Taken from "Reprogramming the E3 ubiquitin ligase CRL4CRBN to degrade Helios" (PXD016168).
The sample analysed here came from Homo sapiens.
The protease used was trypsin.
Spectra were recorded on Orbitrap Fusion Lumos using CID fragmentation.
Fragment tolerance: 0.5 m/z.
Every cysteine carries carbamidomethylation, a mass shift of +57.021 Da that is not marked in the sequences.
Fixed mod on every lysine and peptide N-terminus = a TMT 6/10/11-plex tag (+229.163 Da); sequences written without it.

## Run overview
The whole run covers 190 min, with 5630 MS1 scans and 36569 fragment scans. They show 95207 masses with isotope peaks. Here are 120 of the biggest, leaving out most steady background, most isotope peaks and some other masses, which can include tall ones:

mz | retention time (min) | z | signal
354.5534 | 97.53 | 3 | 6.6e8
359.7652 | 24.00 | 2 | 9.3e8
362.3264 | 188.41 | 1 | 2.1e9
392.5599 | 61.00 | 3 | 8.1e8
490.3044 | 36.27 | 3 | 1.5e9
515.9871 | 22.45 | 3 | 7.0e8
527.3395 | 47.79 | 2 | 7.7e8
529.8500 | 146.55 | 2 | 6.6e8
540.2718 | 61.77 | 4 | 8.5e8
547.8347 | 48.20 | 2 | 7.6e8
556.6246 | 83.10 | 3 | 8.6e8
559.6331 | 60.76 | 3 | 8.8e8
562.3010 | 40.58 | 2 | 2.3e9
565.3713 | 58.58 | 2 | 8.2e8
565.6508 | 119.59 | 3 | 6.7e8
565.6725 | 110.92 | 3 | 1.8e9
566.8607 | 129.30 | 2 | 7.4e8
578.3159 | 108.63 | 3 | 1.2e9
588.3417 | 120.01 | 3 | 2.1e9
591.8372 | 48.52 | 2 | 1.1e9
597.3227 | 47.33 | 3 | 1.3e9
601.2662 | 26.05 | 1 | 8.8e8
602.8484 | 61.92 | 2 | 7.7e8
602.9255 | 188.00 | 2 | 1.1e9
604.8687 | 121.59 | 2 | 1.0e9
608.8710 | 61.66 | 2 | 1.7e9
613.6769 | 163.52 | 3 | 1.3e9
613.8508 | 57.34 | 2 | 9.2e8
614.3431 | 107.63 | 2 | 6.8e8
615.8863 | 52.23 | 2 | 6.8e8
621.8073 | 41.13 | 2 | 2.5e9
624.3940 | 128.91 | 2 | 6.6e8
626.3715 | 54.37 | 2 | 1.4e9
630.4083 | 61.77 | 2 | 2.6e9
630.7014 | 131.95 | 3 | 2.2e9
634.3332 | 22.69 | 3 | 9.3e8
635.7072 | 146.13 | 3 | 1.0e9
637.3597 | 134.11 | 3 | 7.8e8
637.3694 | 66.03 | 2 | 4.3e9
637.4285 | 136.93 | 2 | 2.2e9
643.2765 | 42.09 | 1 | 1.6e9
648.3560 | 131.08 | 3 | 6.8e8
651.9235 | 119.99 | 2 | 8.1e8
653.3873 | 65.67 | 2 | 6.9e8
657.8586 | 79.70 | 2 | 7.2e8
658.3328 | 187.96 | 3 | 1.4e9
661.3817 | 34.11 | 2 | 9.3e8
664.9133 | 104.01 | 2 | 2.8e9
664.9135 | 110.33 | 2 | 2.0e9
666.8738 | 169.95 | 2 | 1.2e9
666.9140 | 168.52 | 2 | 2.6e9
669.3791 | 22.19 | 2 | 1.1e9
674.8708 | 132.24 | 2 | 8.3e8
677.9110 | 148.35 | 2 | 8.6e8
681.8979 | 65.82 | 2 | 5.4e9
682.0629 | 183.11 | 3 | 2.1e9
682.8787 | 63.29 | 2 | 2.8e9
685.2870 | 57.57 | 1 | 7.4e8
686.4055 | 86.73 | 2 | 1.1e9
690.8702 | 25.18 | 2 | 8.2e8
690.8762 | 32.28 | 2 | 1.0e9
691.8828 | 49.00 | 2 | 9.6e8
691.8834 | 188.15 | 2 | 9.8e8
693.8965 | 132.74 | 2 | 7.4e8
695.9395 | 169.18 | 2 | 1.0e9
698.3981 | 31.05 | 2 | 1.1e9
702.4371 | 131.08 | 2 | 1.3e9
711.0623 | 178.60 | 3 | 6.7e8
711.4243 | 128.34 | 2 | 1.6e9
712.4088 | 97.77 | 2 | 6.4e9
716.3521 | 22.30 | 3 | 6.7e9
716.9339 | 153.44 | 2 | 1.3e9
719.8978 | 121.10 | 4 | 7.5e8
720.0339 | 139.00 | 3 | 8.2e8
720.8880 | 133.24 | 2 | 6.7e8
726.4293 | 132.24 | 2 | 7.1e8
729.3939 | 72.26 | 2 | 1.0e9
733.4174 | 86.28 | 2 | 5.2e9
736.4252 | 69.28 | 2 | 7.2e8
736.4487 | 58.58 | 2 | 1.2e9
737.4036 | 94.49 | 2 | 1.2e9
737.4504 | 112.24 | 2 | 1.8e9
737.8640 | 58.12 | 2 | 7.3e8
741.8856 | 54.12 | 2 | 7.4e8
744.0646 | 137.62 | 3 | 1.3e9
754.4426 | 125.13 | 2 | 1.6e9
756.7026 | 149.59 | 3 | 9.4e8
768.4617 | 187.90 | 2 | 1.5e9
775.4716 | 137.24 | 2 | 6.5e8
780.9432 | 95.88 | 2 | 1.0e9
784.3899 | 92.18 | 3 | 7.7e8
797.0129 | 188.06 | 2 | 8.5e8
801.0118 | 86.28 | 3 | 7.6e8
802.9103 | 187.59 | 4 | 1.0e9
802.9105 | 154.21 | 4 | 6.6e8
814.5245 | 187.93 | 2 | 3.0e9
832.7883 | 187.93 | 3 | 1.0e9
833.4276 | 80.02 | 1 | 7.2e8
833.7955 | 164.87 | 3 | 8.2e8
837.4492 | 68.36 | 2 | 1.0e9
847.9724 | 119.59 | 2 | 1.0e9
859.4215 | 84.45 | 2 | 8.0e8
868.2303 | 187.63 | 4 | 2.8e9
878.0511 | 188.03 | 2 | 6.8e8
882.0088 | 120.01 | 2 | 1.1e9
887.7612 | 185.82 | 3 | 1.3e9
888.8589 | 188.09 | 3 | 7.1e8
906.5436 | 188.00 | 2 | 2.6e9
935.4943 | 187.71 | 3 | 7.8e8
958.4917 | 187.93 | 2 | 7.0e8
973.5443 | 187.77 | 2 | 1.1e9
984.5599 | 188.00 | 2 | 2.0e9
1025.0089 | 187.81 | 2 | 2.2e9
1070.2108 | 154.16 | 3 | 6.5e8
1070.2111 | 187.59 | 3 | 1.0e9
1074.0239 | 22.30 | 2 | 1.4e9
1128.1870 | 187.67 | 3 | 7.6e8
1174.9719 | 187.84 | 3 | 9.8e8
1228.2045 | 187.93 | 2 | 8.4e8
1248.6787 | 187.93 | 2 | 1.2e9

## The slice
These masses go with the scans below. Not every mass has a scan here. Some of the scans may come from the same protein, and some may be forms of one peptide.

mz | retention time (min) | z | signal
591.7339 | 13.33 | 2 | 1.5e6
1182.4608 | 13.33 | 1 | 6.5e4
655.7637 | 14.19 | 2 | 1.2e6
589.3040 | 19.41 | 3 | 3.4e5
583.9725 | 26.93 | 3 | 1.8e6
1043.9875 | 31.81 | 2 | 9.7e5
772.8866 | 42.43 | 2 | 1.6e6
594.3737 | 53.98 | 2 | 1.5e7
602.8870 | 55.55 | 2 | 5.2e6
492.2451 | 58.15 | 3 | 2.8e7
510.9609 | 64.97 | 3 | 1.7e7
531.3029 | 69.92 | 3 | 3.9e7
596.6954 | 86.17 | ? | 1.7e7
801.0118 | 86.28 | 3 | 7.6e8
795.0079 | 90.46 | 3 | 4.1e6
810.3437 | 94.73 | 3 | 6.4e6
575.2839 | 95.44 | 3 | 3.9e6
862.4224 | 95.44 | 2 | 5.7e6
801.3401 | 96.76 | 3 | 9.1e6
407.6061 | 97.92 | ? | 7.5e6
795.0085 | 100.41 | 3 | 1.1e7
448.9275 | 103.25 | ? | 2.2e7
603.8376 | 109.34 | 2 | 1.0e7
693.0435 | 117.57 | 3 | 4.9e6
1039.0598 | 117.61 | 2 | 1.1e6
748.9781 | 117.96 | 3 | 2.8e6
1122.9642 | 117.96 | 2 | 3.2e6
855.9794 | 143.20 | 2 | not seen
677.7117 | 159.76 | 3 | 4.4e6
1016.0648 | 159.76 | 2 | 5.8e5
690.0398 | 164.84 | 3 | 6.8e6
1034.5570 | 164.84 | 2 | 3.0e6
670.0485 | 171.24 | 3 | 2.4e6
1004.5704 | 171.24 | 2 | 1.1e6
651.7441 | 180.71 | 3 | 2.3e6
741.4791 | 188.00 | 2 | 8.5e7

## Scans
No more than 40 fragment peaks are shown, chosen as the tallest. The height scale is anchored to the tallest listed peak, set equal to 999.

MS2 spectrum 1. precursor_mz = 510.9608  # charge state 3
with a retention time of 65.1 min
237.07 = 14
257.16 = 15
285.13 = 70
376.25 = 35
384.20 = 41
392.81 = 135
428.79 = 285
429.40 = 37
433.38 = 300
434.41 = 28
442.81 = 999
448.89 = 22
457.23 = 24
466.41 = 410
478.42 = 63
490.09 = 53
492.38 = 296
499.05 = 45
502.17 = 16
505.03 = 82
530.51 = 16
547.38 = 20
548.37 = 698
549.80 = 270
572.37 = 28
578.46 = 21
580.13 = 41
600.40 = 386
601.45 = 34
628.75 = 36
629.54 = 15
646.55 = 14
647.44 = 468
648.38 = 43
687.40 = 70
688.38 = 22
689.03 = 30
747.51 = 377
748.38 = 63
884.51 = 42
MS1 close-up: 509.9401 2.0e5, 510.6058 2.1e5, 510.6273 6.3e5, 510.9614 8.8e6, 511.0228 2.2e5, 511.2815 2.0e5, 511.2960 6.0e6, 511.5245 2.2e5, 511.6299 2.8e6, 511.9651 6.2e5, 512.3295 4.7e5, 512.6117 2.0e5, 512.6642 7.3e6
Annotation:
| m/z | ion |
|---|---|
| 376.25 | y1+ +K |
| 433.38 | y2+ +G |
| 548.37 | y3+ +D |
| 647.44 | y4+ +V |
| 392.81 | y5++ +H |
| 466.41 | y6++ +F |
| 600.40 | b3+ +IQE |
| 747.51 | b4+ +F |
| 884.51 | b5+ +H |
| 442.81 | b5++ |
| 492.38 | b6++ +V |
| 549.80 | b7++ +D |
| 578.46 | b8++ +G |
| 572.37 | a3+ |
| 505.03 | prec-H2O+++ |
| 434.41 | y2+ isotope |
| 601.45 | b3+ isotope |
| 648.38 | y4+ isotope |
| 748.38 | b4+ isotope |
Proposed peptide: IQEFHVDGK (secure, 99%)

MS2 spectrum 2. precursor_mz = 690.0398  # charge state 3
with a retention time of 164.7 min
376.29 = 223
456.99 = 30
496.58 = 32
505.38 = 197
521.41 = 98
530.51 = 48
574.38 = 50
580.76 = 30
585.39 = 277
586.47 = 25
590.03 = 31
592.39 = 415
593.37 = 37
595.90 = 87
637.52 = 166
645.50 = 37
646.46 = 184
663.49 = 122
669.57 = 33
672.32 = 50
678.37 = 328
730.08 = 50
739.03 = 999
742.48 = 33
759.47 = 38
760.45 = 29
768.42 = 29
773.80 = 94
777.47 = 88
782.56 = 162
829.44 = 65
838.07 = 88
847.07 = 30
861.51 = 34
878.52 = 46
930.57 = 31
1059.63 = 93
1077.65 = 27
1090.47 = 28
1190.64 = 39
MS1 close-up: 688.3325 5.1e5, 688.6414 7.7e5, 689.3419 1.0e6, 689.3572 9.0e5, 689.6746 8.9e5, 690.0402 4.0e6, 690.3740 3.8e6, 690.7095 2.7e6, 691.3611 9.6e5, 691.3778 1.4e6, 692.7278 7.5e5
Annotation:
| m/z | ion |
|---|---|
| 376.29 | y1+ +K |
| 505.38 | y2+ +E |
| 592.39 | y3+ +S |
| 663.49 | y4+ +A |
| 777.47 | y5+ +N |
| 878.52 | y6+ +T |
| 742.48 | y11++ |
| 585.39 | b3+ +ELI |
| 829.44 | b5+ +PF |
| 930.57 | b6+ +T |
| 1059.63 | b7+ +E |
| 530.51 | b7++ |
| 1190.64 | b8+ +M |
| 595.90 | b8++ |
| 739.03 | b11++ +TNA |
| 782.56 | b12++ +S |
| 574.38 | y3-H2O+ |
| 645.50 | y4-H2O+ |
| 759.47 | y5-H2O+ |
| 861.51 | y6-NH3+ |
| 521.41 | b7-H2O++ |
| 637.52 | b9-H2O++ |
| 730.08 | b11-H2O++ |
| 838.07 | b13-H2O++ |
| 646.46 | b9++ or y4-NH3+ |
| 586.47 | b3+ isotope |
| 593.37 | y3+ isotope |
Proposed peptide: ELIPFTEMTNASEK (secure, 99%)

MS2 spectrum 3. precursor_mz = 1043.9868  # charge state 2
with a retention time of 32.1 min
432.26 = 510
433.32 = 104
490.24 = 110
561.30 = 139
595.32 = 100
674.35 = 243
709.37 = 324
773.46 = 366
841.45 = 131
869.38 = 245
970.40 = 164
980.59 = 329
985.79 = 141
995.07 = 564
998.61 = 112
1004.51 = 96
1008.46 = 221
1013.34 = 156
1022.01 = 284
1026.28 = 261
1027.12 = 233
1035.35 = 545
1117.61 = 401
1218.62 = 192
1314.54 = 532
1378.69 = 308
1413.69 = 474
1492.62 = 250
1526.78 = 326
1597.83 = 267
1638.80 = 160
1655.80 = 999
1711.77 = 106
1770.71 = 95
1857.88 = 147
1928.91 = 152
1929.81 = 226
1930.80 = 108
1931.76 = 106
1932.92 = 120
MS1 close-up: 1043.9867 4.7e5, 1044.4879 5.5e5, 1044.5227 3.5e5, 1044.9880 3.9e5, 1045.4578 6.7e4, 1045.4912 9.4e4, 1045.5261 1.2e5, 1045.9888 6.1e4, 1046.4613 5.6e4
Annotation:
| m/z | ion |
|---|---|
| 490.24 | y4+ |
| 561.30 | y5+ +A |
| 674.35 | y6+ +L |
| 773.46 | y7+ +V |
| 1117.61 | y11+ |
| 1218.62 | y12+ +T |
| 1378.69 | y13+ +C |
| 1492.62 | y14+ +N |
| 1655.80 | y15+ +Y |
| 1770.71 | y16+ +D |
| 432.26 | b2+ +SD |
| 595.32 | b3+ +Y |
| 709.37 | b4+ +N |
| 869.38 | b5+ +C |
| 970.40 | b6+ +T |
| 1314.54 | b10+ |
| 1413.69 | b11+ +V |
| 1526.78 | b12+ +L |
| 1597.83 | b13+ +A |
| 1711.77 | b14+ +N |
| 1638.80 | y15-NH3+ |
| 841.45 | a5+ |
| 1035.35 | prec-H2O++ |
| 433.32 | b2+ isotope |
Proposed peptide: SDYNCTGGTEVLANSNR (secure, 99%)

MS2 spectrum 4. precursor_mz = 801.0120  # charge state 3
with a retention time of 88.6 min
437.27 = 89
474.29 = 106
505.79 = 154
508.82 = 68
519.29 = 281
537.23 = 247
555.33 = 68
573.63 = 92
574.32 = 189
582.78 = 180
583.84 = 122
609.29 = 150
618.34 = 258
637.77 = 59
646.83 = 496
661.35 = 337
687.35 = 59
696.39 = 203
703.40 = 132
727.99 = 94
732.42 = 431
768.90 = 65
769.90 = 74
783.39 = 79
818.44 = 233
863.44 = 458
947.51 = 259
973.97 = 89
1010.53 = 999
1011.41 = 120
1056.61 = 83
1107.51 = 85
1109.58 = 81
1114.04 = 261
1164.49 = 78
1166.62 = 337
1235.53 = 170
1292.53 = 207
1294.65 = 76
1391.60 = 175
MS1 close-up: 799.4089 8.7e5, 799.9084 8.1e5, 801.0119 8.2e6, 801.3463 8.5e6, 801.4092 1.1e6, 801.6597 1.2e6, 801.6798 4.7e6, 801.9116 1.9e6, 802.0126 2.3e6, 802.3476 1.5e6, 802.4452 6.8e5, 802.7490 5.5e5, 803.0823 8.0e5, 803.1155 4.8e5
Annotation:
| m/z | ion |
|---|---|
| 437.27 | y3+ +FDR |
| 574.32 | y4+ +H |
| 661.35 | y5+ +S |
| 732.42 | y6+ +A |
| 863.44 | y7+ +M |
| 1010.53 | y8+ +F |
| 505.79 | y8++ |
| 1109.58 | y9+ +V |
| 555.33 | y9++ |
| 1166.62 | y10+ +G |
| 1294.65 | y12+ +GA |
| 727.99 | y13++ +C |
| 519.29 | b2+ +EC |
| 703.40 | b4+ +PS |
| 818.44 | b5+ +D |
| 947.51 | b6+ +E |
| 474.29 | b6++ |
| 1107.51 | b7+ +C |
| 1164.49 | b8+ +G |
| 582.78 | b8++ |
| 1235.53 | b9+ +A |
| 618.34 | b9++ |
| 1292.53 | b10+ +G |
| 646.83 | b10++ |
| 1391.60 | b11+ +V |
| 696.39 | b11++ |
| 769.90 | b12++ +F |
| 1056.61 | b17++ |
| 1114.04 | b18++ +D |
| 783.39 | y14-H2O++ |
| 609.29 | b9-H2O++ |
| 637.77 | b10-H2O++ |
| 687.35 | b11-H2O++ |
| 973.97 | b16-H2O++ |
| 1011.41 | y8+ isotope |
Proposed peptide: ECPSDECGAGVFMASHFDR (secure, 99%)

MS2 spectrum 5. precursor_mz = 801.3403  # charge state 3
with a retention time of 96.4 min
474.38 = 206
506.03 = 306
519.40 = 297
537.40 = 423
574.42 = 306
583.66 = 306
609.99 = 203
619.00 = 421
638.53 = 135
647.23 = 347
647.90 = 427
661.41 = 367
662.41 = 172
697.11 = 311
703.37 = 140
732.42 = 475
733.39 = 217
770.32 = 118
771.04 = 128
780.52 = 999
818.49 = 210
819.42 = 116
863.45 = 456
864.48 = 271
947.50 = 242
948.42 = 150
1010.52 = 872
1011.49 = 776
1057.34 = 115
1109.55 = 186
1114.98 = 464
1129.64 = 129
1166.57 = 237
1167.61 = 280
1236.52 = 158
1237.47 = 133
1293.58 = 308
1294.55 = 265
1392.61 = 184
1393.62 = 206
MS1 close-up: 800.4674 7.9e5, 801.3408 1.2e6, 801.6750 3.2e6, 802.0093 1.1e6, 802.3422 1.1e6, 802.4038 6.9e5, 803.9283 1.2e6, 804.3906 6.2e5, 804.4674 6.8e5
Annotation: none made
Proposed peptide: not identified

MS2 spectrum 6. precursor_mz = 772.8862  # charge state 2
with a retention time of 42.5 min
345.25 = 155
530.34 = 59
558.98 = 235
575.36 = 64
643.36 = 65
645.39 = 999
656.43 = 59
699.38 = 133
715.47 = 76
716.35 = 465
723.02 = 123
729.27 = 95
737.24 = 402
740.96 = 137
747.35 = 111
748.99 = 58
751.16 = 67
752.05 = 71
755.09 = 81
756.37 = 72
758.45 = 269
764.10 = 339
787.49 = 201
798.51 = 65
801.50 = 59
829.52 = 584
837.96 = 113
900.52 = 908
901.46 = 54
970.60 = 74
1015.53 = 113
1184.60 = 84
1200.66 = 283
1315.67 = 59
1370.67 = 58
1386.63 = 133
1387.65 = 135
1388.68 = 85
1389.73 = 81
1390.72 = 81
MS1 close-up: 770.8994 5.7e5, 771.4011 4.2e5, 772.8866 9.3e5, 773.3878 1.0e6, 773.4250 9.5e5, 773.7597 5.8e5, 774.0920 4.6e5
Annotation:
| m/z | ion |
|---|---|
| 716.35 | y6+ |
| 787.49 | y7+ +A |
| 900.52 | y8+ +I |
| 1015.53 | y9+ +D |
| 1200.66 | y11+ +GQ |
| 345.25 | b1+ +D |
| 530.34 | b3+ +GQ |
| 645.39 | b4+ +D |
| 758.45 | b5+ +I |
| 829.52 | b6+ +A |
| 1184.60 | b10+ |
| 1370.67 | b11+ +W |
| 699.38 | y6-NH3+ |
| 801.50 | a6+ |
| 764.10 | prec-H2O++ |
| 901.46 | y8+ isotope |
Proposed peptide: DGQDIAPGSNWR (secure, 99%)

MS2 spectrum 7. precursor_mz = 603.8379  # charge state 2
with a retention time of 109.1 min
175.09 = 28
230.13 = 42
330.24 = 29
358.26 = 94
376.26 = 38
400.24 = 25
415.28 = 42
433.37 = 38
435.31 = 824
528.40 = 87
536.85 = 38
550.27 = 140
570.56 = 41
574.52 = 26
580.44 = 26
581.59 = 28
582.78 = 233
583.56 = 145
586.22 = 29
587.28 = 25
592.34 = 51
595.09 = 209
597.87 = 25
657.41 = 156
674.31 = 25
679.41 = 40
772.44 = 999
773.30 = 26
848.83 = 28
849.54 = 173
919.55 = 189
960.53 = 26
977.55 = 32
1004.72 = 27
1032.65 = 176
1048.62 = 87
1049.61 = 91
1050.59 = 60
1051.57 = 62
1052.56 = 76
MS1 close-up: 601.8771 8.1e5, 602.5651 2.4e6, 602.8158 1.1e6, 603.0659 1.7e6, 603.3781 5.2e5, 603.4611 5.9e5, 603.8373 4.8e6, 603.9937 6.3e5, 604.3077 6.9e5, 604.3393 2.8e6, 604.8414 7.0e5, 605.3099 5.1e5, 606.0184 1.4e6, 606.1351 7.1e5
Annotation:
| m/z | ion |
|---|---|
| 175.09 | y1+ +R |
| 435.31 | y3+ +FL |
| 550.27 | y4+ +D |
| 679.41 | y5+ +E |
| 849.54 | y7+ +GL |
| 358.26 | b1+ +Q |
| 415.28 | b2+ +G |
| 528.40 | b3+ +L |
| 657.41 | b4+ +E |
| 772.44 | b5+ +D |
| 919.55 | b6+ +F |
| 1032.65 | b7+ +L |
| 330.24 | a1+ |
| 595.09 | prec-H2O++ |
| 773.30 | b5+ isotope |
Proposed peptide: QGLEDFLR (secure, 99%)

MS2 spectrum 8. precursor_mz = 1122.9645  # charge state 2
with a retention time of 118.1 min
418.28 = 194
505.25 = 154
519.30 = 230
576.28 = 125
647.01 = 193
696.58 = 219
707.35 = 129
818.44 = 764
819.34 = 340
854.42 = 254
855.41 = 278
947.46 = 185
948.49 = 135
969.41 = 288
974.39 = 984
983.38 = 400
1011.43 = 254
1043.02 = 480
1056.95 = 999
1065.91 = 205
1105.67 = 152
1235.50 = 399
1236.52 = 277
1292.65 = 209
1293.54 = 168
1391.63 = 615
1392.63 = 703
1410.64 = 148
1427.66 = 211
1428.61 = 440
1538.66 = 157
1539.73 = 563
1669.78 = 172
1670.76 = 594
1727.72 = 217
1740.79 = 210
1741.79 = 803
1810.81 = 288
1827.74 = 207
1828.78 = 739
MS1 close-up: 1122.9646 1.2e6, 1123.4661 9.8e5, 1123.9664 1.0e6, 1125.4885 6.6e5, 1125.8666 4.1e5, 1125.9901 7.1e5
Compared with scan 4, this peptide measures about 156.10 Da lighter. The peaks in common include scan 4's b2+, b5+, b6+, b9+, b10+ and b11+. Moved by the same mass: scan 4's y4+ to 418.28 (y3+ here), y5+ to 505.25 (y4+ here), y6+ to 576.28 (y5+ here), y7+ to 707.35 (y6+ here), y8+ to 854.42 (y7+ here).
Annotation:
| m/z | ion |
|---|---|
| 418.28 | y3+ +HFD |
| 505.25 | y4+ +S |
| 576.28 | y5+ +A |
| 707.35 | y6+ +M |
| 854.42 | y7+ +F |
| 1427.66 | y13+ |
| 519.30 | b2+ +EC |
| 818.44 | b5+ +PSD |
| 947.46 | b6+ +E |
| 1235.50 | b9+ +CGA |
| 1292.65 | b10+ +G |
| 1391.63 | b11+ +V |
| 1538.66 | b12+ +F |
| 1669.78 | b13+ +M |
| 1740.79 | b14+ +A |
| 1827.74 | b15+ +S |
| 1810.81 | b15-NH3+ |
| 819.34 | b5+ isotope |
| 948.49 | b6+ isotope |
| 1236.52 | b9+ isotope |
| 1293.54 | b10+ isotope |
Proposed peptide: ECPSDECGAGVFMASHFD (secure, 99%)

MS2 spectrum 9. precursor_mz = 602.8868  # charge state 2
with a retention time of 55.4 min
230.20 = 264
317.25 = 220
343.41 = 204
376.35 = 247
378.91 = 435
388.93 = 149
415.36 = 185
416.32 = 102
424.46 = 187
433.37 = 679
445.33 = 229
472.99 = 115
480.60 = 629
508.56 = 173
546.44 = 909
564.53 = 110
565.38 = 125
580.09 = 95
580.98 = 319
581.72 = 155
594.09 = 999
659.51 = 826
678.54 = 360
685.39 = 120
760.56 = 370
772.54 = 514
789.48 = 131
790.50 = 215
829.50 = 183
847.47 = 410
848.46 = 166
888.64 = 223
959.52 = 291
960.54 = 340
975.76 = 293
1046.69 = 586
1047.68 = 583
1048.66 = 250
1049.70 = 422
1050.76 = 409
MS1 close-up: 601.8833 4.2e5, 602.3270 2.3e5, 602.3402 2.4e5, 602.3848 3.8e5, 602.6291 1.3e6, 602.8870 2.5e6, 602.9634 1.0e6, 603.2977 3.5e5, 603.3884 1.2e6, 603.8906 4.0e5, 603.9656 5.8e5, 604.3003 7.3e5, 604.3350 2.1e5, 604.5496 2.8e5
Annotation:
| m/z | ion |
|---|---|
| 376.35 | y1+ +K |
| 433.37 | y2+ +G |
| 546.44 | y3+ +L |
| 659.51 | y4+ +L |
| 760.56 | y5+ +T |
| 888.64 | y6+ +Q |
| 317.25 | b1+ +S |
| 445.33 | b2+ +Q |
| 772.54 | b5+ +TLL |
| 829.50 | b6+ +G |
| 415.36 | y2-H2O+ |
| 594.09 | prec-H2O++ |
Proposed peptide: SQTLLGK (probable, 90%) / STLQIGK (outside chance, 5%)
More than one sequence is compatible with the scan.

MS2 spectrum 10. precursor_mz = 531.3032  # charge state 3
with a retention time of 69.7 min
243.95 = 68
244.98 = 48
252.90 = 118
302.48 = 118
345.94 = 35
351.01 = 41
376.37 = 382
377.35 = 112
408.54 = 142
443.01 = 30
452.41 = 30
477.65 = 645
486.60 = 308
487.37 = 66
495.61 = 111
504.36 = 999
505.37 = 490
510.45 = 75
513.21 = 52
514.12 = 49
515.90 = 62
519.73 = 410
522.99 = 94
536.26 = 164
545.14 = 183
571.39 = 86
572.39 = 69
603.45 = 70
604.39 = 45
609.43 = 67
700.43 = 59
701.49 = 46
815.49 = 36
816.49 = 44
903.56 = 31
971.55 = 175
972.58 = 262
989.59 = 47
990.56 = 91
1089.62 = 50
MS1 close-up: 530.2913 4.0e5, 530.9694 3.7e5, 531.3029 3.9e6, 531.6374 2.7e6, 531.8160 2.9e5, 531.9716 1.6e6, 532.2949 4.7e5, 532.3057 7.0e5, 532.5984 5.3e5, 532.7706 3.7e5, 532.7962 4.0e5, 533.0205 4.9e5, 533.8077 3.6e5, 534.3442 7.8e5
Annotation:
| m/z | ion |
|---|---|
| 376.37 | y1+ +K |
| 504.36 | y2+ +Q |
| 252.90 | y2++ |
| 603.45 | y3+ +V |
| 302.48 | y3++ |
| 345.94 | y4++ +S |
| 571.39 | b3+ +DLI |
| 700.43 | b4+ +E |
| 815.49 | b5+ +D |
| 408.54 | b5++ |
| 989.59 | b7+ +SS |
| 495.61 | b7++ |
| 545.14 | b8++ +V |
| 443.01 | b6-H2O++ |
| 971.55 | b7-H2O+ |
| 486.60 | b7-H2O++ or y2-H2O+ |
| 536.26 | b8-H2O++ or b8-NH3++ |
| 377.35 | y1+ isotope |
Proposed peptide: DLIEDSSVQK (secure, 99%)

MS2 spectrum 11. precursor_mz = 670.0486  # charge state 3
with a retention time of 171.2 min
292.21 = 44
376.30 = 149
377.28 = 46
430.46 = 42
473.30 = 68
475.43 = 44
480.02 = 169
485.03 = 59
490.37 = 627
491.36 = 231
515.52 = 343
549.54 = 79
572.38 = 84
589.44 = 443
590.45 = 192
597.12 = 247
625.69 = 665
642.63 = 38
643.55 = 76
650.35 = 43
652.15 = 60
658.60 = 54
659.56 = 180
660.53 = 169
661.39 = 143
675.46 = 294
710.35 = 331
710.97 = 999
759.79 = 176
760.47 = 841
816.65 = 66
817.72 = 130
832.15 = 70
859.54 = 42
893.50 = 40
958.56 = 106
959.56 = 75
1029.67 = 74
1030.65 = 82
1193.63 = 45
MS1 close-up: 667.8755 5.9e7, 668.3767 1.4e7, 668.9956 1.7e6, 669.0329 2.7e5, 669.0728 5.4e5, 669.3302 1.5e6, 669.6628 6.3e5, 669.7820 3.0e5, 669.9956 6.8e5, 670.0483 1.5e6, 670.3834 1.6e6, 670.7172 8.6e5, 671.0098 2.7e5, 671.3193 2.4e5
Annotation:
| m/z | ion |
|---|---|
| 376.30 | y1+ +K |
| 490.37 | y2+ +N |
| 589.44 | y3+ +V |
| 660.53 | y4+ +A |
| 816.65 | y6+ +GV |
| 675.46 | b4+ |
| 859.54 | b6+ +LA |
| 958.56 | b7+ +V |
| 480.02 | b7++ |
| 1029.67 | b8+ +A |
| 515.52 | b8++ |
| 597.12 | b9++ +Y |
| 625.69 | b10++ +G |
| 710.35 | b12++ +VA |
| 473.30 | y2-NH3+ |
| 572.38 | y3-NH3+ |
| 643.55 | y4-NH3+ |
| 759.79 | b13++ or y5+ |
| 377.28 | y1+ isotope |
| 491.36 | y2+ isotope |
| 590.45 | y3+ isotope |
| 959.56 | b7+ isotope |
Proposed peptide: GIDCLAVAYGVAVNK (secure, 99%)

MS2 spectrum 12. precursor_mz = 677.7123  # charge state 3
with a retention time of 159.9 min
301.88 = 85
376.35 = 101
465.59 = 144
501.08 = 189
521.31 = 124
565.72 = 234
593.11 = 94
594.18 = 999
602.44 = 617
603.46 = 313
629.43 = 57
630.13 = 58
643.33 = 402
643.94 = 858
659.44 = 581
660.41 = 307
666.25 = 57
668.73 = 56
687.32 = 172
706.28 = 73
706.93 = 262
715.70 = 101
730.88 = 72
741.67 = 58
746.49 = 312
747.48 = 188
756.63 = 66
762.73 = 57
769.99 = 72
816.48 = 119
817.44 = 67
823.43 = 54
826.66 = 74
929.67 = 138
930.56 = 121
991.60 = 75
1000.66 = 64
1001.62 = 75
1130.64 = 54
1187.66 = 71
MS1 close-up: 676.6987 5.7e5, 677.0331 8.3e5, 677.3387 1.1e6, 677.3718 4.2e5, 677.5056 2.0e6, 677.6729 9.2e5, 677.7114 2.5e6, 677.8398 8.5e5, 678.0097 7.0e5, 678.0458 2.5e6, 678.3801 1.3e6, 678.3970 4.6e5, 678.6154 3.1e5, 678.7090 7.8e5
Annotation:
| m/z | ion |
|---|---|
| 376.35 | y1+ +K |
| 602.44 | y3+ +PE |
| 301.88 | y3++ |
| 659.44 | y4+ +G |
| 746.49 | y5+ +S |
| 816.48 | b5+ |
| 929.67 | b6+ +L |
| 465.59 | b6++ |
| 1000.66 | b7+ +A |
| 501.08 | b7++ |
| 565.72 | b8++ +E |
| 594.18 | b9++ +G |
| 643.33 | b10++ +V |
| 687.32 | b11++ +S |
| 715.70 | b12++ +G |
| 603.46 | y3+ isotope |
| 660.41 | y4+ isotope |
| 747.48 | y5+ isotope |
| 817.44 | b5+ isotope |
Proposed peptide: LDNMLLAEGVSGPEK (secure, 99%)

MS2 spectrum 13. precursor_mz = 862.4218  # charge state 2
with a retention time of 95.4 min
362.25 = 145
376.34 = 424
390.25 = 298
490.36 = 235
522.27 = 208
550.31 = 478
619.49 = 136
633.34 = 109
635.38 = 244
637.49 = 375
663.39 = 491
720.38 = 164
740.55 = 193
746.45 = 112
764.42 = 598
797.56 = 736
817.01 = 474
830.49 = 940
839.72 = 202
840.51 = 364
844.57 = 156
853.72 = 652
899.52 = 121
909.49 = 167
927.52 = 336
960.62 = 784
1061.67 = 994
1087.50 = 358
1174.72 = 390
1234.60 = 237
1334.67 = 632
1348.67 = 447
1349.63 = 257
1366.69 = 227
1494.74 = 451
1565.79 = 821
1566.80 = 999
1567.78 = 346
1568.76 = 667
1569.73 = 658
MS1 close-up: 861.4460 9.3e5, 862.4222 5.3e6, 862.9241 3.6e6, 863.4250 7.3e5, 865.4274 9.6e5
Annotation:
| m/z | ion |
|---|---|
| 376.34 | y1+ +K |
| 490.36 | y2+ +N |
| 637.49 | y3+ +F |
| 797.56 | y4+ +C |
| 960.62 | y5+ +Y |
| 1061.67 | y6+ +T |
| 1174.72 | y7+ +L |
| 1334.67 | y8+ +C |
| 390.25 | b1+ +C |
| 550.31 | b2+ +C |
| 663.39 | b3+ +L |
| 764.42 | b4+ +T |
| 927.52 | b5+ +Y |
| 1087.50 | b6+ +C |
| 1234.60 | b7+ +F |
| 1348.67 | b8+ +N |
| 619.49 | y3-H2O+ |
| 746.45 | b4-H2O+ |
| 909.49 | b5-H2O+ |
| 362.25 | a1+ |
| 522.27 | a2+ |
| 635.38 | a3+ |
| 899.52 | a5+ |
| 853.72 | prec-H2O++ |
| 1349.63 | b8+ isotope |
Proposed peptide: CCLTYCFNK (secure, 99%)

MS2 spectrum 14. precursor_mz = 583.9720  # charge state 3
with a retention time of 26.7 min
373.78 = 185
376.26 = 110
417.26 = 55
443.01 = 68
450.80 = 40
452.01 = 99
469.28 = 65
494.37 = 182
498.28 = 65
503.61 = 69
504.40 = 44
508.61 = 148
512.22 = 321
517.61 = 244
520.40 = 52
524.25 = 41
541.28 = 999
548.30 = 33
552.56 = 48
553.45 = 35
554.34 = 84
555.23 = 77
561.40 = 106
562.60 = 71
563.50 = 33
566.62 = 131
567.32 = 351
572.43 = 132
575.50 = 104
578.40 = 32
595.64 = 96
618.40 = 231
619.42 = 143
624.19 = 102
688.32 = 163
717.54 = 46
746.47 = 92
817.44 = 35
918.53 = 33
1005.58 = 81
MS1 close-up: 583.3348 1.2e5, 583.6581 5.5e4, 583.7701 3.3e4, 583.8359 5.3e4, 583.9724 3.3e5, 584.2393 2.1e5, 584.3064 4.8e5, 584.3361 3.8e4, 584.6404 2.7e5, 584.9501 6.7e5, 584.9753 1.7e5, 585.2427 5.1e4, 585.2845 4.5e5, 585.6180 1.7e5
Annotation:
| m/z | ion |
|---|---|
| 376.26 | y1+ +K |
| 561.40 | y3+ +GQ |
| 618.40 | y4+ +G |
| 541.28 | b3+ +SHS |
| 452.01 | b6++ +MET |
| 517.61 | b7++ +M |
| 566.62 | b8++ +V |
| 595.64 | b9++ +G |
| 624.19 | b10++ +G |
Proposed peptide: SHSMETMVGGQK (secure, 99%)

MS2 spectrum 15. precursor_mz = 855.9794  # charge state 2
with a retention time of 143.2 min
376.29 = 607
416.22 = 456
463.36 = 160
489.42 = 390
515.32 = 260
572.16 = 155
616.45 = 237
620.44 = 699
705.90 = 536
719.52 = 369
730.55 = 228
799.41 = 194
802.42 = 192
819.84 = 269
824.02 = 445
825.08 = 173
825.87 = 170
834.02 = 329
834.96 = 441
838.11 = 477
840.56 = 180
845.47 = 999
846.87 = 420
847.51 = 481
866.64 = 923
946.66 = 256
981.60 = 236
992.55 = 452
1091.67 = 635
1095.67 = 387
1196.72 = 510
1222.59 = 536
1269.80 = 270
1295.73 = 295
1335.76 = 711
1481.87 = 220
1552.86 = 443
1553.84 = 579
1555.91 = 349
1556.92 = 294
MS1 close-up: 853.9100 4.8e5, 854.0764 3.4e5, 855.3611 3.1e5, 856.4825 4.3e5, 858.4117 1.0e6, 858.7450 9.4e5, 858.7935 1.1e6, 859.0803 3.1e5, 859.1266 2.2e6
Annotation:
| m/z | ion |
|---|---|
| 376.29 | y1+ +K |
| 489.42 | y2+ +I |
| 799.41 | y4+ +YF |
| 946.66 | y5+ +F |
| 1222.59 | b8+ |
| 1335.76 | b9+ +I |
| 846.87 | prec-H2O++ |
Proposed peptide: GSIYDFYFIK (uncertain, 55%) / something else (uncertain, 45%)

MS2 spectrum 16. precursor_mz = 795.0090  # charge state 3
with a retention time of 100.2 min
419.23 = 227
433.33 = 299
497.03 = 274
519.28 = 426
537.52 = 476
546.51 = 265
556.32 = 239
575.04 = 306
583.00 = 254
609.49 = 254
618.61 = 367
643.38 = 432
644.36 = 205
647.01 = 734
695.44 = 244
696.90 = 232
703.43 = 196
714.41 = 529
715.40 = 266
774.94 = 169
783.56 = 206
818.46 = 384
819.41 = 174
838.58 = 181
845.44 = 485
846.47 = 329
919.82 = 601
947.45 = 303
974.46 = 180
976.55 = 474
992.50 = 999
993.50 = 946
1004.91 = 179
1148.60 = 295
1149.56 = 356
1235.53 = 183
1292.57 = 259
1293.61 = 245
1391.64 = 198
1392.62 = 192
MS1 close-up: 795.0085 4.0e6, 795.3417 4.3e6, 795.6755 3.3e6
Relative to scan 4, this peptide measures about 18.01 Da lighter. Recurring here: that scan's b5+, b6+, b8++, b9+, b9++, b10+, b10++ and b11+. Moved by the same mass: that scan's y3+ to 419.23, y4+ to 556.32, y5+ to 643.38, y6+ to 714.41, y7+ to 845.44.
Annotation:
| m/z | ion |
|---|---|
| 419.23 | y3+ +FD[Dehydrated]R |
| 556.32 | y4+ +H |
| 643.38 | y5+ +S |
| 714.41 | y6+ +A |
| 845.44 | y7+ +M |
| 992.50 | y8+ +F |
| 497.03 | y8++ |
| 546.51 | y9++ +V |
| 1148.60 | y10+ +G |
| 575.04 | y10++ |
| 783.56 | y14++ |
| 519.28 | b2+ +EC |
| 703.43 | b4+ +PS |
| 818.46 | b5+ +D |
| 947.45 | b6+ +E |
| 583.00 | b8++ +CG |
| 1235.53 | b9+ +A |
| 618.61 | b9++ |
| 1292.57 | b10+ +G |
| 647.01 | b10++ |
| 1391.64 | b11+ +V |
| 609.49 | b9-H2O++ |
| 644.36 | y5+ isotope |
| 715.40 | y6+ isotope |
| 819.41 | b5+ isotope |
| 846.47 | y7+ isotope |
| 1293.61 | b10+ isotope |
| 1392.62 | b11+ isotope |
Proposed peptide: ECPSDECGAGVFMASHFD[Dehydrated]R (favoured, 80%) / ECPSDECGAGVFMAS[Dehydrated]HFDR (outside chance, 5%) / something else (outside chance, 15%)
The doubt is over which residue is modified.

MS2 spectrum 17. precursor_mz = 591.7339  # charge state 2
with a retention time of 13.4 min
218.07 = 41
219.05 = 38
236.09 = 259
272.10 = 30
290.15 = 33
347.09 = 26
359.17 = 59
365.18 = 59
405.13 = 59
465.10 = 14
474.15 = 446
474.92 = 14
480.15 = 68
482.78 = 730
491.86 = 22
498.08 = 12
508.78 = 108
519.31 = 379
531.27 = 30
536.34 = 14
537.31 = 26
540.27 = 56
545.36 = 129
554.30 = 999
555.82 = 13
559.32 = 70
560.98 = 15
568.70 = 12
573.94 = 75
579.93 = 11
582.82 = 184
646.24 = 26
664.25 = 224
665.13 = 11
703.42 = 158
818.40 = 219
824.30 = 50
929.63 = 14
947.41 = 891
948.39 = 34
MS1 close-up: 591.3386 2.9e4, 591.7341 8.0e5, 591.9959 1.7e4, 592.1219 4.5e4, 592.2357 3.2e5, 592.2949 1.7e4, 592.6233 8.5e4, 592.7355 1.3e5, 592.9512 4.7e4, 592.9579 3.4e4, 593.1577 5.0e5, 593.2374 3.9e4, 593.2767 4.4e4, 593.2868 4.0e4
Against scan 8, the neutral mass is about 1062.46 Da lighter. Shared peaks include scan 8's b2+, b5+ and b6+. Moved by the same mass: scan 8's y13+ to 365.18 (y3+ here).
Annotation:
| m/z | ion |
|---|---|
| 236.09 | y2+ +CG |
| 365.18 | y3+ +E |
| 480.15 | y4+ +D |
| 664.25 | y6+ +PS |
| 824.30 | y7+ +C |
| 359.17 | b1+ +E |
| 519.31 | b2+ +C |
| 703.42 | b4+ +PS |
| 818.40 | b5+ +D |
| 947.41 | b6+ +E |
| 218.07 | y2-H2O+ |
| 347.09 | y3-H2O+ |
| 646.24 | y6-H2O+ |
| 582.82 | prec-H2O++ |
| 665.13 | y6+ isotope |
| 948.39 | b6+ isotope |
Proposed peptide: ECPSDECG (secure, 99%)

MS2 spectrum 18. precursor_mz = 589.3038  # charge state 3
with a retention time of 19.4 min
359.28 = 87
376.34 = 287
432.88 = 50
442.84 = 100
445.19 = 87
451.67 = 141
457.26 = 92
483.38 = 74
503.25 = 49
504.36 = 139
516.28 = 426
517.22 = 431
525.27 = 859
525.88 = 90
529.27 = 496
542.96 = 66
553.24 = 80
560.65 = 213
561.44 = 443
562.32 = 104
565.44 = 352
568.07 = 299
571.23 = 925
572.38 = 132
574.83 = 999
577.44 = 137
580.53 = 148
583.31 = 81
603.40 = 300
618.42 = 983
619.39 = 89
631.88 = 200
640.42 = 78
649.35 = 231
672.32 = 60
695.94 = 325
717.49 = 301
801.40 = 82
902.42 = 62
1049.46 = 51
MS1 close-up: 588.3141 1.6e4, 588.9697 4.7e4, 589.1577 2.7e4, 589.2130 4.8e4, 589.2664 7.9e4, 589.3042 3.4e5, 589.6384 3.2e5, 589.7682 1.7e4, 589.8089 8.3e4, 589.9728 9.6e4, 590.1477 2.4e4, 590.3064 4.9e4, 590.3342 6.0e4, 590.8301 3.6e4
Relative to scan 14, this peptide measures about 16.00 Da heavier. Shared peaks include that scan's b6++, y1+, y3+ and y4+. Shifted by that mass, divided by the ion's charge: scan 14's b7++ to 525.27, b8++ to 574.83, b9++ to 603.40, b10++ to 631.88.
Annotation:
| m/z | ion |
|---|---|
| 376.34 | y1+ +K |
| 504.36 | y2+ +Q |
| 561.44 | y3+ +G |
| 618.42 | y4+ +G |
| 717.49 | y5+ +V |
| 432.88 | y6++ +M[Oxidation] |
| 483.38 | y7++ +T |
| 672.32 | b4+ |
| 801.40 | b5+ +E |
| 902.42 | b6+ +T |
| 451.67 | b6++ |
| 1049.46 | b7+ +M[Oxidation] |
| 525.27 | b7++ |
| 574.83 | b8++ +V |
| 603.40 | b9++ +G |
| 631.88 | b10++ +G |
| 695.94 | b11++ +Q |
| 442.84 | b6-H2O++ |
| 516.28 | b7-H2O++ |
| 359.28 | y1-NH3+ or y5++ |
| 583.31 | prec-H2O+++ |
| 562.32 | y3+ isotope |
| 619.39 | y4+ isotope |
Proposed peptide: SHSMETM[Oxidation]VGGQK (secure, 99%)

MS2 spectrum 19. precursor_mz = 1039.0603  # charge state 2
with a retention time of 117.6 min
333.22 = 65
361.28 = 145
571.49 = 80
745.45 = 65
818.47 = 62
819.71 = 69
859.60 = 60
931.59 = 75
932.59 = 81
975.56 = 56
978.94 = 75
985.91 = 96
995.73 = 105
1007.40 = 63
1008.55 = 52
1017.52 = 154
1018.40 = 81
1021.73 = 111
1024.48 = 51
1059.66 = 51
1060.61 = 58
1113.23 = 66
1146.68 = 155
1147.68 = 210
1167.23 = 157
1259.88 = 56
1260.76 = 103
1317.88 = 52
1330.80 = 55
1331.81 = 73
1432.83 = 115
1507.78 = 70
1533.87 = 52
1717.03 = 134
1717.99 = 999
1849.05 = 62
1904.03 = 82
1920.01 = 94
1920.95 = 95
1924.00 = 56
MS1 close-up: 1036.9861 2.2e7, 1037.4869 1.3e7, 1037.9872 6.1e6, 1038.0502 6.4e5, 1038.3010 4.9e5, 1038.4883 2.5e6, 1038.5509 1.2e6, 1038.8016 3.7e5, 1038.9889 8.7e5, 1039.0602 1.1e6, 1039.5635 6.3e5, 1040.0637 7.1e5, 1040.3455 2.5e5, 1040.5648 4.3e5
Annotation:
| m/z | ion |
|---|---|
| 571.49 | y5+ |
| 745.45 | y7+ +SS |
| 1059.66 | y10+ +SNI |
| 1146.68 | y11+ +S |
| 1259.88 | y12+ +I |
| 1330.80 | y13+ +A |
| 1717.03 | y17+ |
| 361.28 | b1+ +M |
| 818.47 | b6+ |
| 931.59 | b7+ +I |
| 333.22 | a1+ |
Proposed peptide: MPSTTAISSNISSPVTVR (probable, 90%)

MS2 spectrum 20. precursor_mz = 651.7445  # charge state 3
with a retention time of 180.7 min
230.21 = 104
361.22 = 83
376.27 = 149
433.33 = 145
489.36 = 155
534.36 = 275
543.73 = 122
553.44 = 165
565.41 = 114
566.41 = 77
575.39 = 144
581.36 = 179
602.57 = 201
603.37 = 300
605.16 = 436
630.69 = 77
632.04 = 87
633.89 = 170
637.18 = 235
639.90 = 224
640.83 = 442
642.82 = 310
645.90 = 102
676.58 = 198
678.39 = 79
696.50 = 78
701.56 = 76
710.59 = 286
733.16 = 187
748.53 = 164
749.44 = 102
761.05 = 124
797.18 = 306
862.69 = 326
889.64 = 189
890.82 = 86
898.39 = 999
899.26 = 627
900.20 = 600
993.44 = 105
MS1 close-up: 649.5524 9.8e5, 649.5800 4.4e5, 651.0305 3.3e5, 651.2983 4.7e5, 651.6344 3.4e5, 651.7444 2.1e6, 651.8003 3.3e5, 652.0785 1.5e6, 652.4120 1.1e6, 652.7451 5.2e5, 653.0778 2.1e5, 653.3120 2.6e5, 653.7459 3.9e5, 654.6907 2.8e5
Annotation:
| m/z | ion |
|---|---|
| 376.27 | y1+ +K |
| 433.33 | y2+ +G |
| 534.36 | y3+ +T |
| 748.53 | y5+ +TL |
| 553.44 | y6++ +K |
| 676.58 | y8++ +FV |
| 733.16 | y9++ +I |
| 797.18 | y10++ +Q |
| 361.22 | b1+ +M |
| 710.59 | b8++ |
| 761.05 | b9++ +T |
| 701.56 | b8-H2O++ |
| 489.36 | b2+ or y9+++ |
| 603.37 | b6++ or y7++ |
Proposed peptide: MQIFVKTLTGK (secure, 99%)

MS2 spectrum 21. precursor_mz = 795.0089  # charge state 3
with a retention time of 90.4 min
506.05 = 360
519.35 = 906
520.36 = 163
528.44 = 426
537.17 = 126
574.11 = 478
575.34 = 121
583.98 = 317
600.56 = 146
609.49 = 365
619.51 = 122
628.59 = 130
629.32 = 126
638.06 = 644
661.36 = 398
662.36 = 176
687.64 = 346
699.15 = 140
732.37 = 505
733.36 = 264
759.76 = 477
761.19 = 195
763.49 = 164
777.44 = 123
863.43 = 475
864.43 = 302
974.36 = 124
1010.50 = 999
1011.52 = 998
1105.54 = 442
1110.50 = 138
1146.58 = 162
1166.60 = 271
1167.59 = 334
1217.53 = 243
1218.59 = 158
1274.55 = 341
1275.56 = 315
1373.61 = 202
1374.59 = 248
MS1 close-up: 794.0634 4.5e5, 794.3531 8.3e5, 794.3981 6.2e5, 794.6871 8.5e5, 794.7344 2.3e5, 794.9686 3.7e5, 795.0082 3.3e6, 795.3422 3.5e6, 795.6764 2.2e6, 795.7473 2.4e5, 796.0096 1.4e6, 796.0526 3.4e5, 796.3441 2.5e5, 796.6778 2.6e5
Annotation:
| m/z | ion |
|---|---|
| 661.36 | y5+ |
| 732.37 | y6+ +A |
| 863.43 | y7+ +M |
| 1010.50 | y8+ +F |
| 506.05 | y8++ |
| 1166.60 | y10+ +GV |
| 583.98 | y10++ |
| 619.51 | y11++ +A |
| 519.35 | b2+ +EC |
| 1146.58 | b8+ |
| 1217.53 | b9+ +A |
| 609.49 | b9++ |
| 1274.55 | b10+ +G |
| 638.06 | b10++ |
| 1373.61 | b11+ +V |
| 687.64 | b11++ |
| 761.19 | b12++ +F |
| 974.36 | b16++ |
| 600.56 | b9-H2O++ |
| 520.36 | b2+ isotope |
| 662.36 | y5+ isotope |
| 733.36 | y6+ isotope |
| 864.43 | y7+ isotope |
| 1218.59 | b9+ isotope |
| 1275.56 | b10+ isotope |
Proposed peptide: ECPSD[Dehydrated]ECGAGVFMASHFDR (uncertain, 40%) / ECPS[Dehydrated]DECGAGVFMASHFDR (outside chance, 30%) / ECPSDE[Dehydrated]CGAGVFMASHFDR (outside chance, 20%) / something else (outside chance, 10%)
The doubt is over which residue is modified.

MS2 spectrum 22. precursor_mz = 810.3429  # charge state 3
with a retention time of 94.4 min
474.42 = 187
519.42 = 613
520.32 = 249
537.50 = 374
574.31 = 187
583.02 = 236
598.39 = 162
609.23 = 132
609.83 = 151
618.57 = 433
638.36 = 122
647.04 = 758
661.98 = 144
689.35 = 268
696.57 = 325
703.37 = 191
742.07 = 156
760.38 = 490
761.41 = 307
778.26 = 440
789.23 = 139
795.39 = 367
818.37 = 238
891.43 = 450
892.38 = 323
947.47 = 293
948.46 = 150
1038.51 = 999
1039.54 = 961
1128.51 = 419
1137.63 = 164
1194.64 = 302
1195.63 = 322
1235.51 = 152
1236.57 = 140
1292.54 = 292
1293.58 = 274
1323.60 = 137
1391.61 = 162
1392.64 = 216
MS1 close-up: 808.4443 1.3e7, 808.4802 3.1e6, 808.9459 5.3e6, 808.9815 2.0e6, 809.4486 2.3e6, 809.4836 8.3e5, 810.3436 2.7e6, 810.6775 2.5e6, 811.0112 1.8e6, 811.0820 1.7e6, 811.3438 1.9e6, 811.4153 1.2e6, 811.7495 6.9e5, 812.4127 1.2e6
Compared with scan 4, this peptide measures about 27.99 Da heavier. Recurring here: scan 4's b8++, b9+, b9++, b10+, b10++, b11+, b11++ and y4+. Moved by the same mass: that scan's y5+ to 689.35, y6+ to 760.38, y7+ to 891.43, y8+ to 1038.51, y9+ to 1137.63.
Annotation:
| m/z | ion |
|---|---|
| 574.31 | y4+ |
| 689.35 | y5+ +S[Formyl] |
| 760.38 | y6+ +A |
| 891.43 | y7+ +M |
| 1038.51 | y8+ +F |
| 1137.63 | y9+ +V |
| 1194.64 | y10+ +G |
| 661.98 | y12++ +GA |
| 742.07 | y13++ +C |
| 519.42 | b2+ +EC |
| 703.37 | b4+ +PS |
| 818.37 | b5+ +D |
| 947.47 | b6+ +E |
| 474.42 | b6++ |
| 583.02 | b8++ +CG |
| 1235.51 | b9+ +A |
| 618.57 | b9++ |
| 1292.54 | b10+ +G |
| 647.04 | b10++ |
| 1391.61 | b11+ +V |
| 696.57 | b11++ |
| 609.23 | b9-H2O++ |
| 520.32 | b2+ isotope |
| 761.41 | y6+ isotope |
| 892.38 | y7+ isotope |
| 948.46 | b6+ isotope |
| 1236.57 | b9+ isotope |
| 1293.58 | b10+ isotope |
Proposed peptide: ECPSDECGAGVFMAS[Formyl]HFDR (probable, 90%)

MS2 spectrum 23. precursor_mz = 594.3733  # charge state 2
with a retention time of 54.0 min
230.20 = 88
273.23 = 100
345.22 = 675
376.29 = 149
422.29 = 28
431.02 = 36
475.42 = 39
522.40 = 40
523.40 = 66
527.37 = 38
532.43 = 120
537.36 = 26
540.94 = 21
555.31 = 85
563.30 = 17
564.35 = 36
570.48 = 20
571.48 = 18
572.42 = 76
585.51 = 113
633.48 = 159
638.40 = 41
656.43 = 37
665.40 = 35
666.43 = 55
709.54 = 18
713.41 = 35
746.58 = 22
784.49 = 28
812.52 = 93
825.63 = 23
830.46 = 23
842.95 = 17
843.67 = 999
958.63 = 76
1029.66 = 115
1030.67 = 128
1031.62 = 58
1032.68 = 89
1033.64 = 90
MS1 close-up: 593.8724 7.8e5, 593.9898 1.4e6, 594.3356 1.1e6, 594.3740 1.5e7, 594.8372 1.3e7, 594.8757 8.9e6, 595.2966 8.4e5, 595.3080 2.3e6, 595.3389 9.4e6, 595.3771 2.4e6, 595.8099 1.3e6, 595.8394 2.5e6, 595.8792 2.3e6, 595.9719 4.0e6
Annotation:
| m/z | ion |
|---|---|
| 376.29 | y1+ +K |
| 475.42 | y2+ +V |
| 532.43 | y3+ +G |
| 633.48 | y4+ +T |
| 746.58 | y5+ +I |
| 843.67 | y6+ +P |
| 422.29 | y6++ |
| 345.22 | b1+ +D |
| 555.31 | b3+ +PI |
| 656.43 | b4+ +T |
| 713.41 | b5+ +G |
| 812.52 | b6+ +V |
| 825.63 | y6-H2O+ |
| 537.36 | b3-H2O+ |
| 638.40 | b4-H2O+ |
| 527.37 | a3+ |
| 784.49 | a6+ |
| 585.51 | prec-H2O++ |
Proposed peptide: DPITGVK (secure, 99%)

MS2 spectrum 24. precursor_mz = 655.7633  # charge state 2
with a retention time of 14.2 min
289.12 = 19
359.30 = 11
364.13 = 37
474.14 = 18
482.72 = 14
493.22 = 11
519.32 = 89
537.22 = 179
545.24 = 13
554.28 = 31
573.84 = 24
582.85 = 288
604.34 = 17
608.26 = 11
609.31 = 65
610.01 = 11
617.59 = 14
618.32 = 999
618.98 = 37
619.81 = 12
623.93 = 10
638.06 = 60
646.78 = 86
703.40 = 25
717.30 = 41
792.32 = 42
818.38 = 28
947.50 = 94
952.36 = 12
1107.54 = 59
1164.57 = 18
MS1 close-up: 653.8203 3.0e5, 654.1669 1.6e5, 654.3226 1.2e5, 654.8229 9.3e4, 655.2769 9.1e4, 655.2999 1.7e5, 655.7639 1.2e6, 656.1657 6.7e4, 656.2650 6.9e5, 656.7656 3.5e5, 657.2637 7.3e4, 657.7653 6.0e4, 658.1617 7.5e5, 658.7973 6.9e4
Relative to scan 17, this peptide measures about 128.06 Da heavier. The peaks in common include scan 17's b1+, b2+, b4+, b5+ and b6+. Moved by the same mass: that scan's y2+ to 364.13 (y4+ here), y6+ to 792.32 (y8+ here).
Annotation:
| m/z | ion |
|---|---|
| 364.13 | y4+ |
| 792.32 | y8+ |
| 359.30 | b1+ +E |
| 519.32 | b2+ +C |
| 703.40 | b4+ +PS |
| 818.38 | b5+ +D |
| 947.50 | b6+ +E |
| 1107.54 | b7+ +C |
| 1164.57 | b8+ +G |
| 646.78 | prec-H2O++ |
Proposed peptide: ECPSDECGAG (secure, 99%)

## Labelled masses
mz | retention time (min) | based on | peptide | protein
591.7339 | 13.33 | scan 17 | ECPSDECG | RPS27A
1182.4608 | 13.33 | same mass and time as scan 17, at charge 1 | ECPSDECG | RPS27A
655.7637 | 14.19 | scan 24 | ECPSDECGAG | RPS27A
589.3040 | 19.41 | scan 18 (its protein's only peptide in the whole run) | SHSMETM[Oxidation]VGGQK | RAP1GAP2 (rests on one peptide)
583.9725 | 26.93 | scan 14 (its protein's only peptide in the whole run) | SHSMETMVGGQK | RAP1GAP2 (rests on one peptide)
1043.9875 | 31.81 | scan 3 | SDYNCTGGTEVLANSNR | SETX
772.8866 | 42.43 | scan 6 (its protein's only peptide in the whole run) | DGQDIAPGSNWR | CDON (rests on one peptide)
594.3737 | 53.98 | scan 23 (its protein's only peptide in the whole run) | DPITGVK | KBTBD6 (or a close relative) (rests on one peptide)
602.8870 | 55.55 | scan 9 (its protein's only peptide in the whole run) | SQTLLGK | ULK1 (rests on one peptide)
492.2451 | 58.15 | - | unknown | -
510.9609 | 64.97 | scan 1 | IQEFHVDGK | SETX
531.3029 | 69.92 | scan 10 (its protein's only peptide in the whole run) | DLIEDSSVQK | LARP4 (rests on one peptide)
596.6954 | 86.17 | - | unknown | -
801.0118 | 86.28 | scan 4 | ECPSDECGAGVFMASHFDR | RPS27A
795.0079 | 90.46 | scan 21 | ECPSD[Dehydrated]ECGAGVFMASHFDR (site uncertain) | RPS27A
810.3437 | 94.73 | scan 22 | ECPSDECGAGVFMAS[Formyl]HFDR | RPS27A
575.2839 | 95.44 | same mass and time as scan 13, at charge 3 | CCLTYCFNK | RPS27A
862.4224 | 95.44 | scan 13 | CCLTYCFNK | RPS27A
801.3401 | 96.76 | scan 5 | unknown | -
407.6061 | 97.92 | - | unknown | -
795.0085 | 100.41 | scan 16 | ECPSDECGAGVFMASHFD[Dehydrated]R (site uncertain) | RPS27A
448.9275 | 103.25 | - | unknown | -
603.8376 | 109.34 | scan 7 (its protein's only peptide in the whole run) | QGLEDFLR | SNX10 (rests on one peptide)
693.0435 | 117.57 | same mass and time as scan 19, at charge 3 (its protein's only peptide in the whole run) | MPSTTAISSNISSPVTVR | SLAIN1 (rests on one peptide)
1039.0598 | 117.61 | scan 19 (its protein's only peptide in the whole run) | MPSTTAISSNISSPVTVR | SLAIN1 (rests on one peptide)
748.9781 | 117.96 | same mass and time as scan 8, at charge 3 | ECPSDECGAGVFMASHFD | RPS27A
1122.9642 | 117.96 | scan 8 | ECPSDECGAGVFMASHFD | RPS27A
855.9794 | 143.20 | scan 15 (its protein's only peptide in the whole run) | GSIYDFYFIK (uncertain) | DNAH3, if the peptide is right (rests on one peptide)
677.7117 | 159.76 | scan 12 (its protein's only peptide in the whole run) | LDNMLLAEGVSGPEK | PBX3 (rests on one peptide)
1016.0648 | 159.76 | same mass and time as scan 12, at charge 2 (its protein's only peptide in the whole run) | LDNMLLAEGVSGPEK | PBX3 (rests on one peptide)
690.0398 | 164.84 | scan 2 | ELIPFTEMTNASEK | SETX
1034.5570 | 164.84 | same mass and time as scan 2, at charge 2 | ELIPFTEMTNASEK | SETX
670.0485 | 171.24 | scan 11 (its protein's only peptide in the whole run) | GIDCLAVAYGVAVNK | MAP3K11 (rests on one peptide)
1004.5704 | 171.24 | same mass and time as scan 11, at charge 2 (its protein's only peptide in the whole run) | GIDCLAVAYGVAVNK | MAP3K11 (rests on one peptide)
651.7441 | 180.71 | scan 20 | MQIFVKTLTGK | RPS27A (or a close relative)
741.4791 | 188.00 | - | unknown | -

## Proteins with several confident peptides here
- Scans 1, 2 and 3: 3 peptides of Probable helicase senataxin (SETX, Q7Z333). These scans cover residues 886-908 and 1394-1410 of its 2677 residues.
- Scans 4, 8, 13, 16, 17, 20, 21, 22 and 24: 6 peptides of Ubiquitin-ribosomal protein eS31 fusion protein (RPS27A, P62979). These scans cover residues 1-11, 120-138 and 144-152 of its 156 residues. 1 of the peptides could also come from a close relative.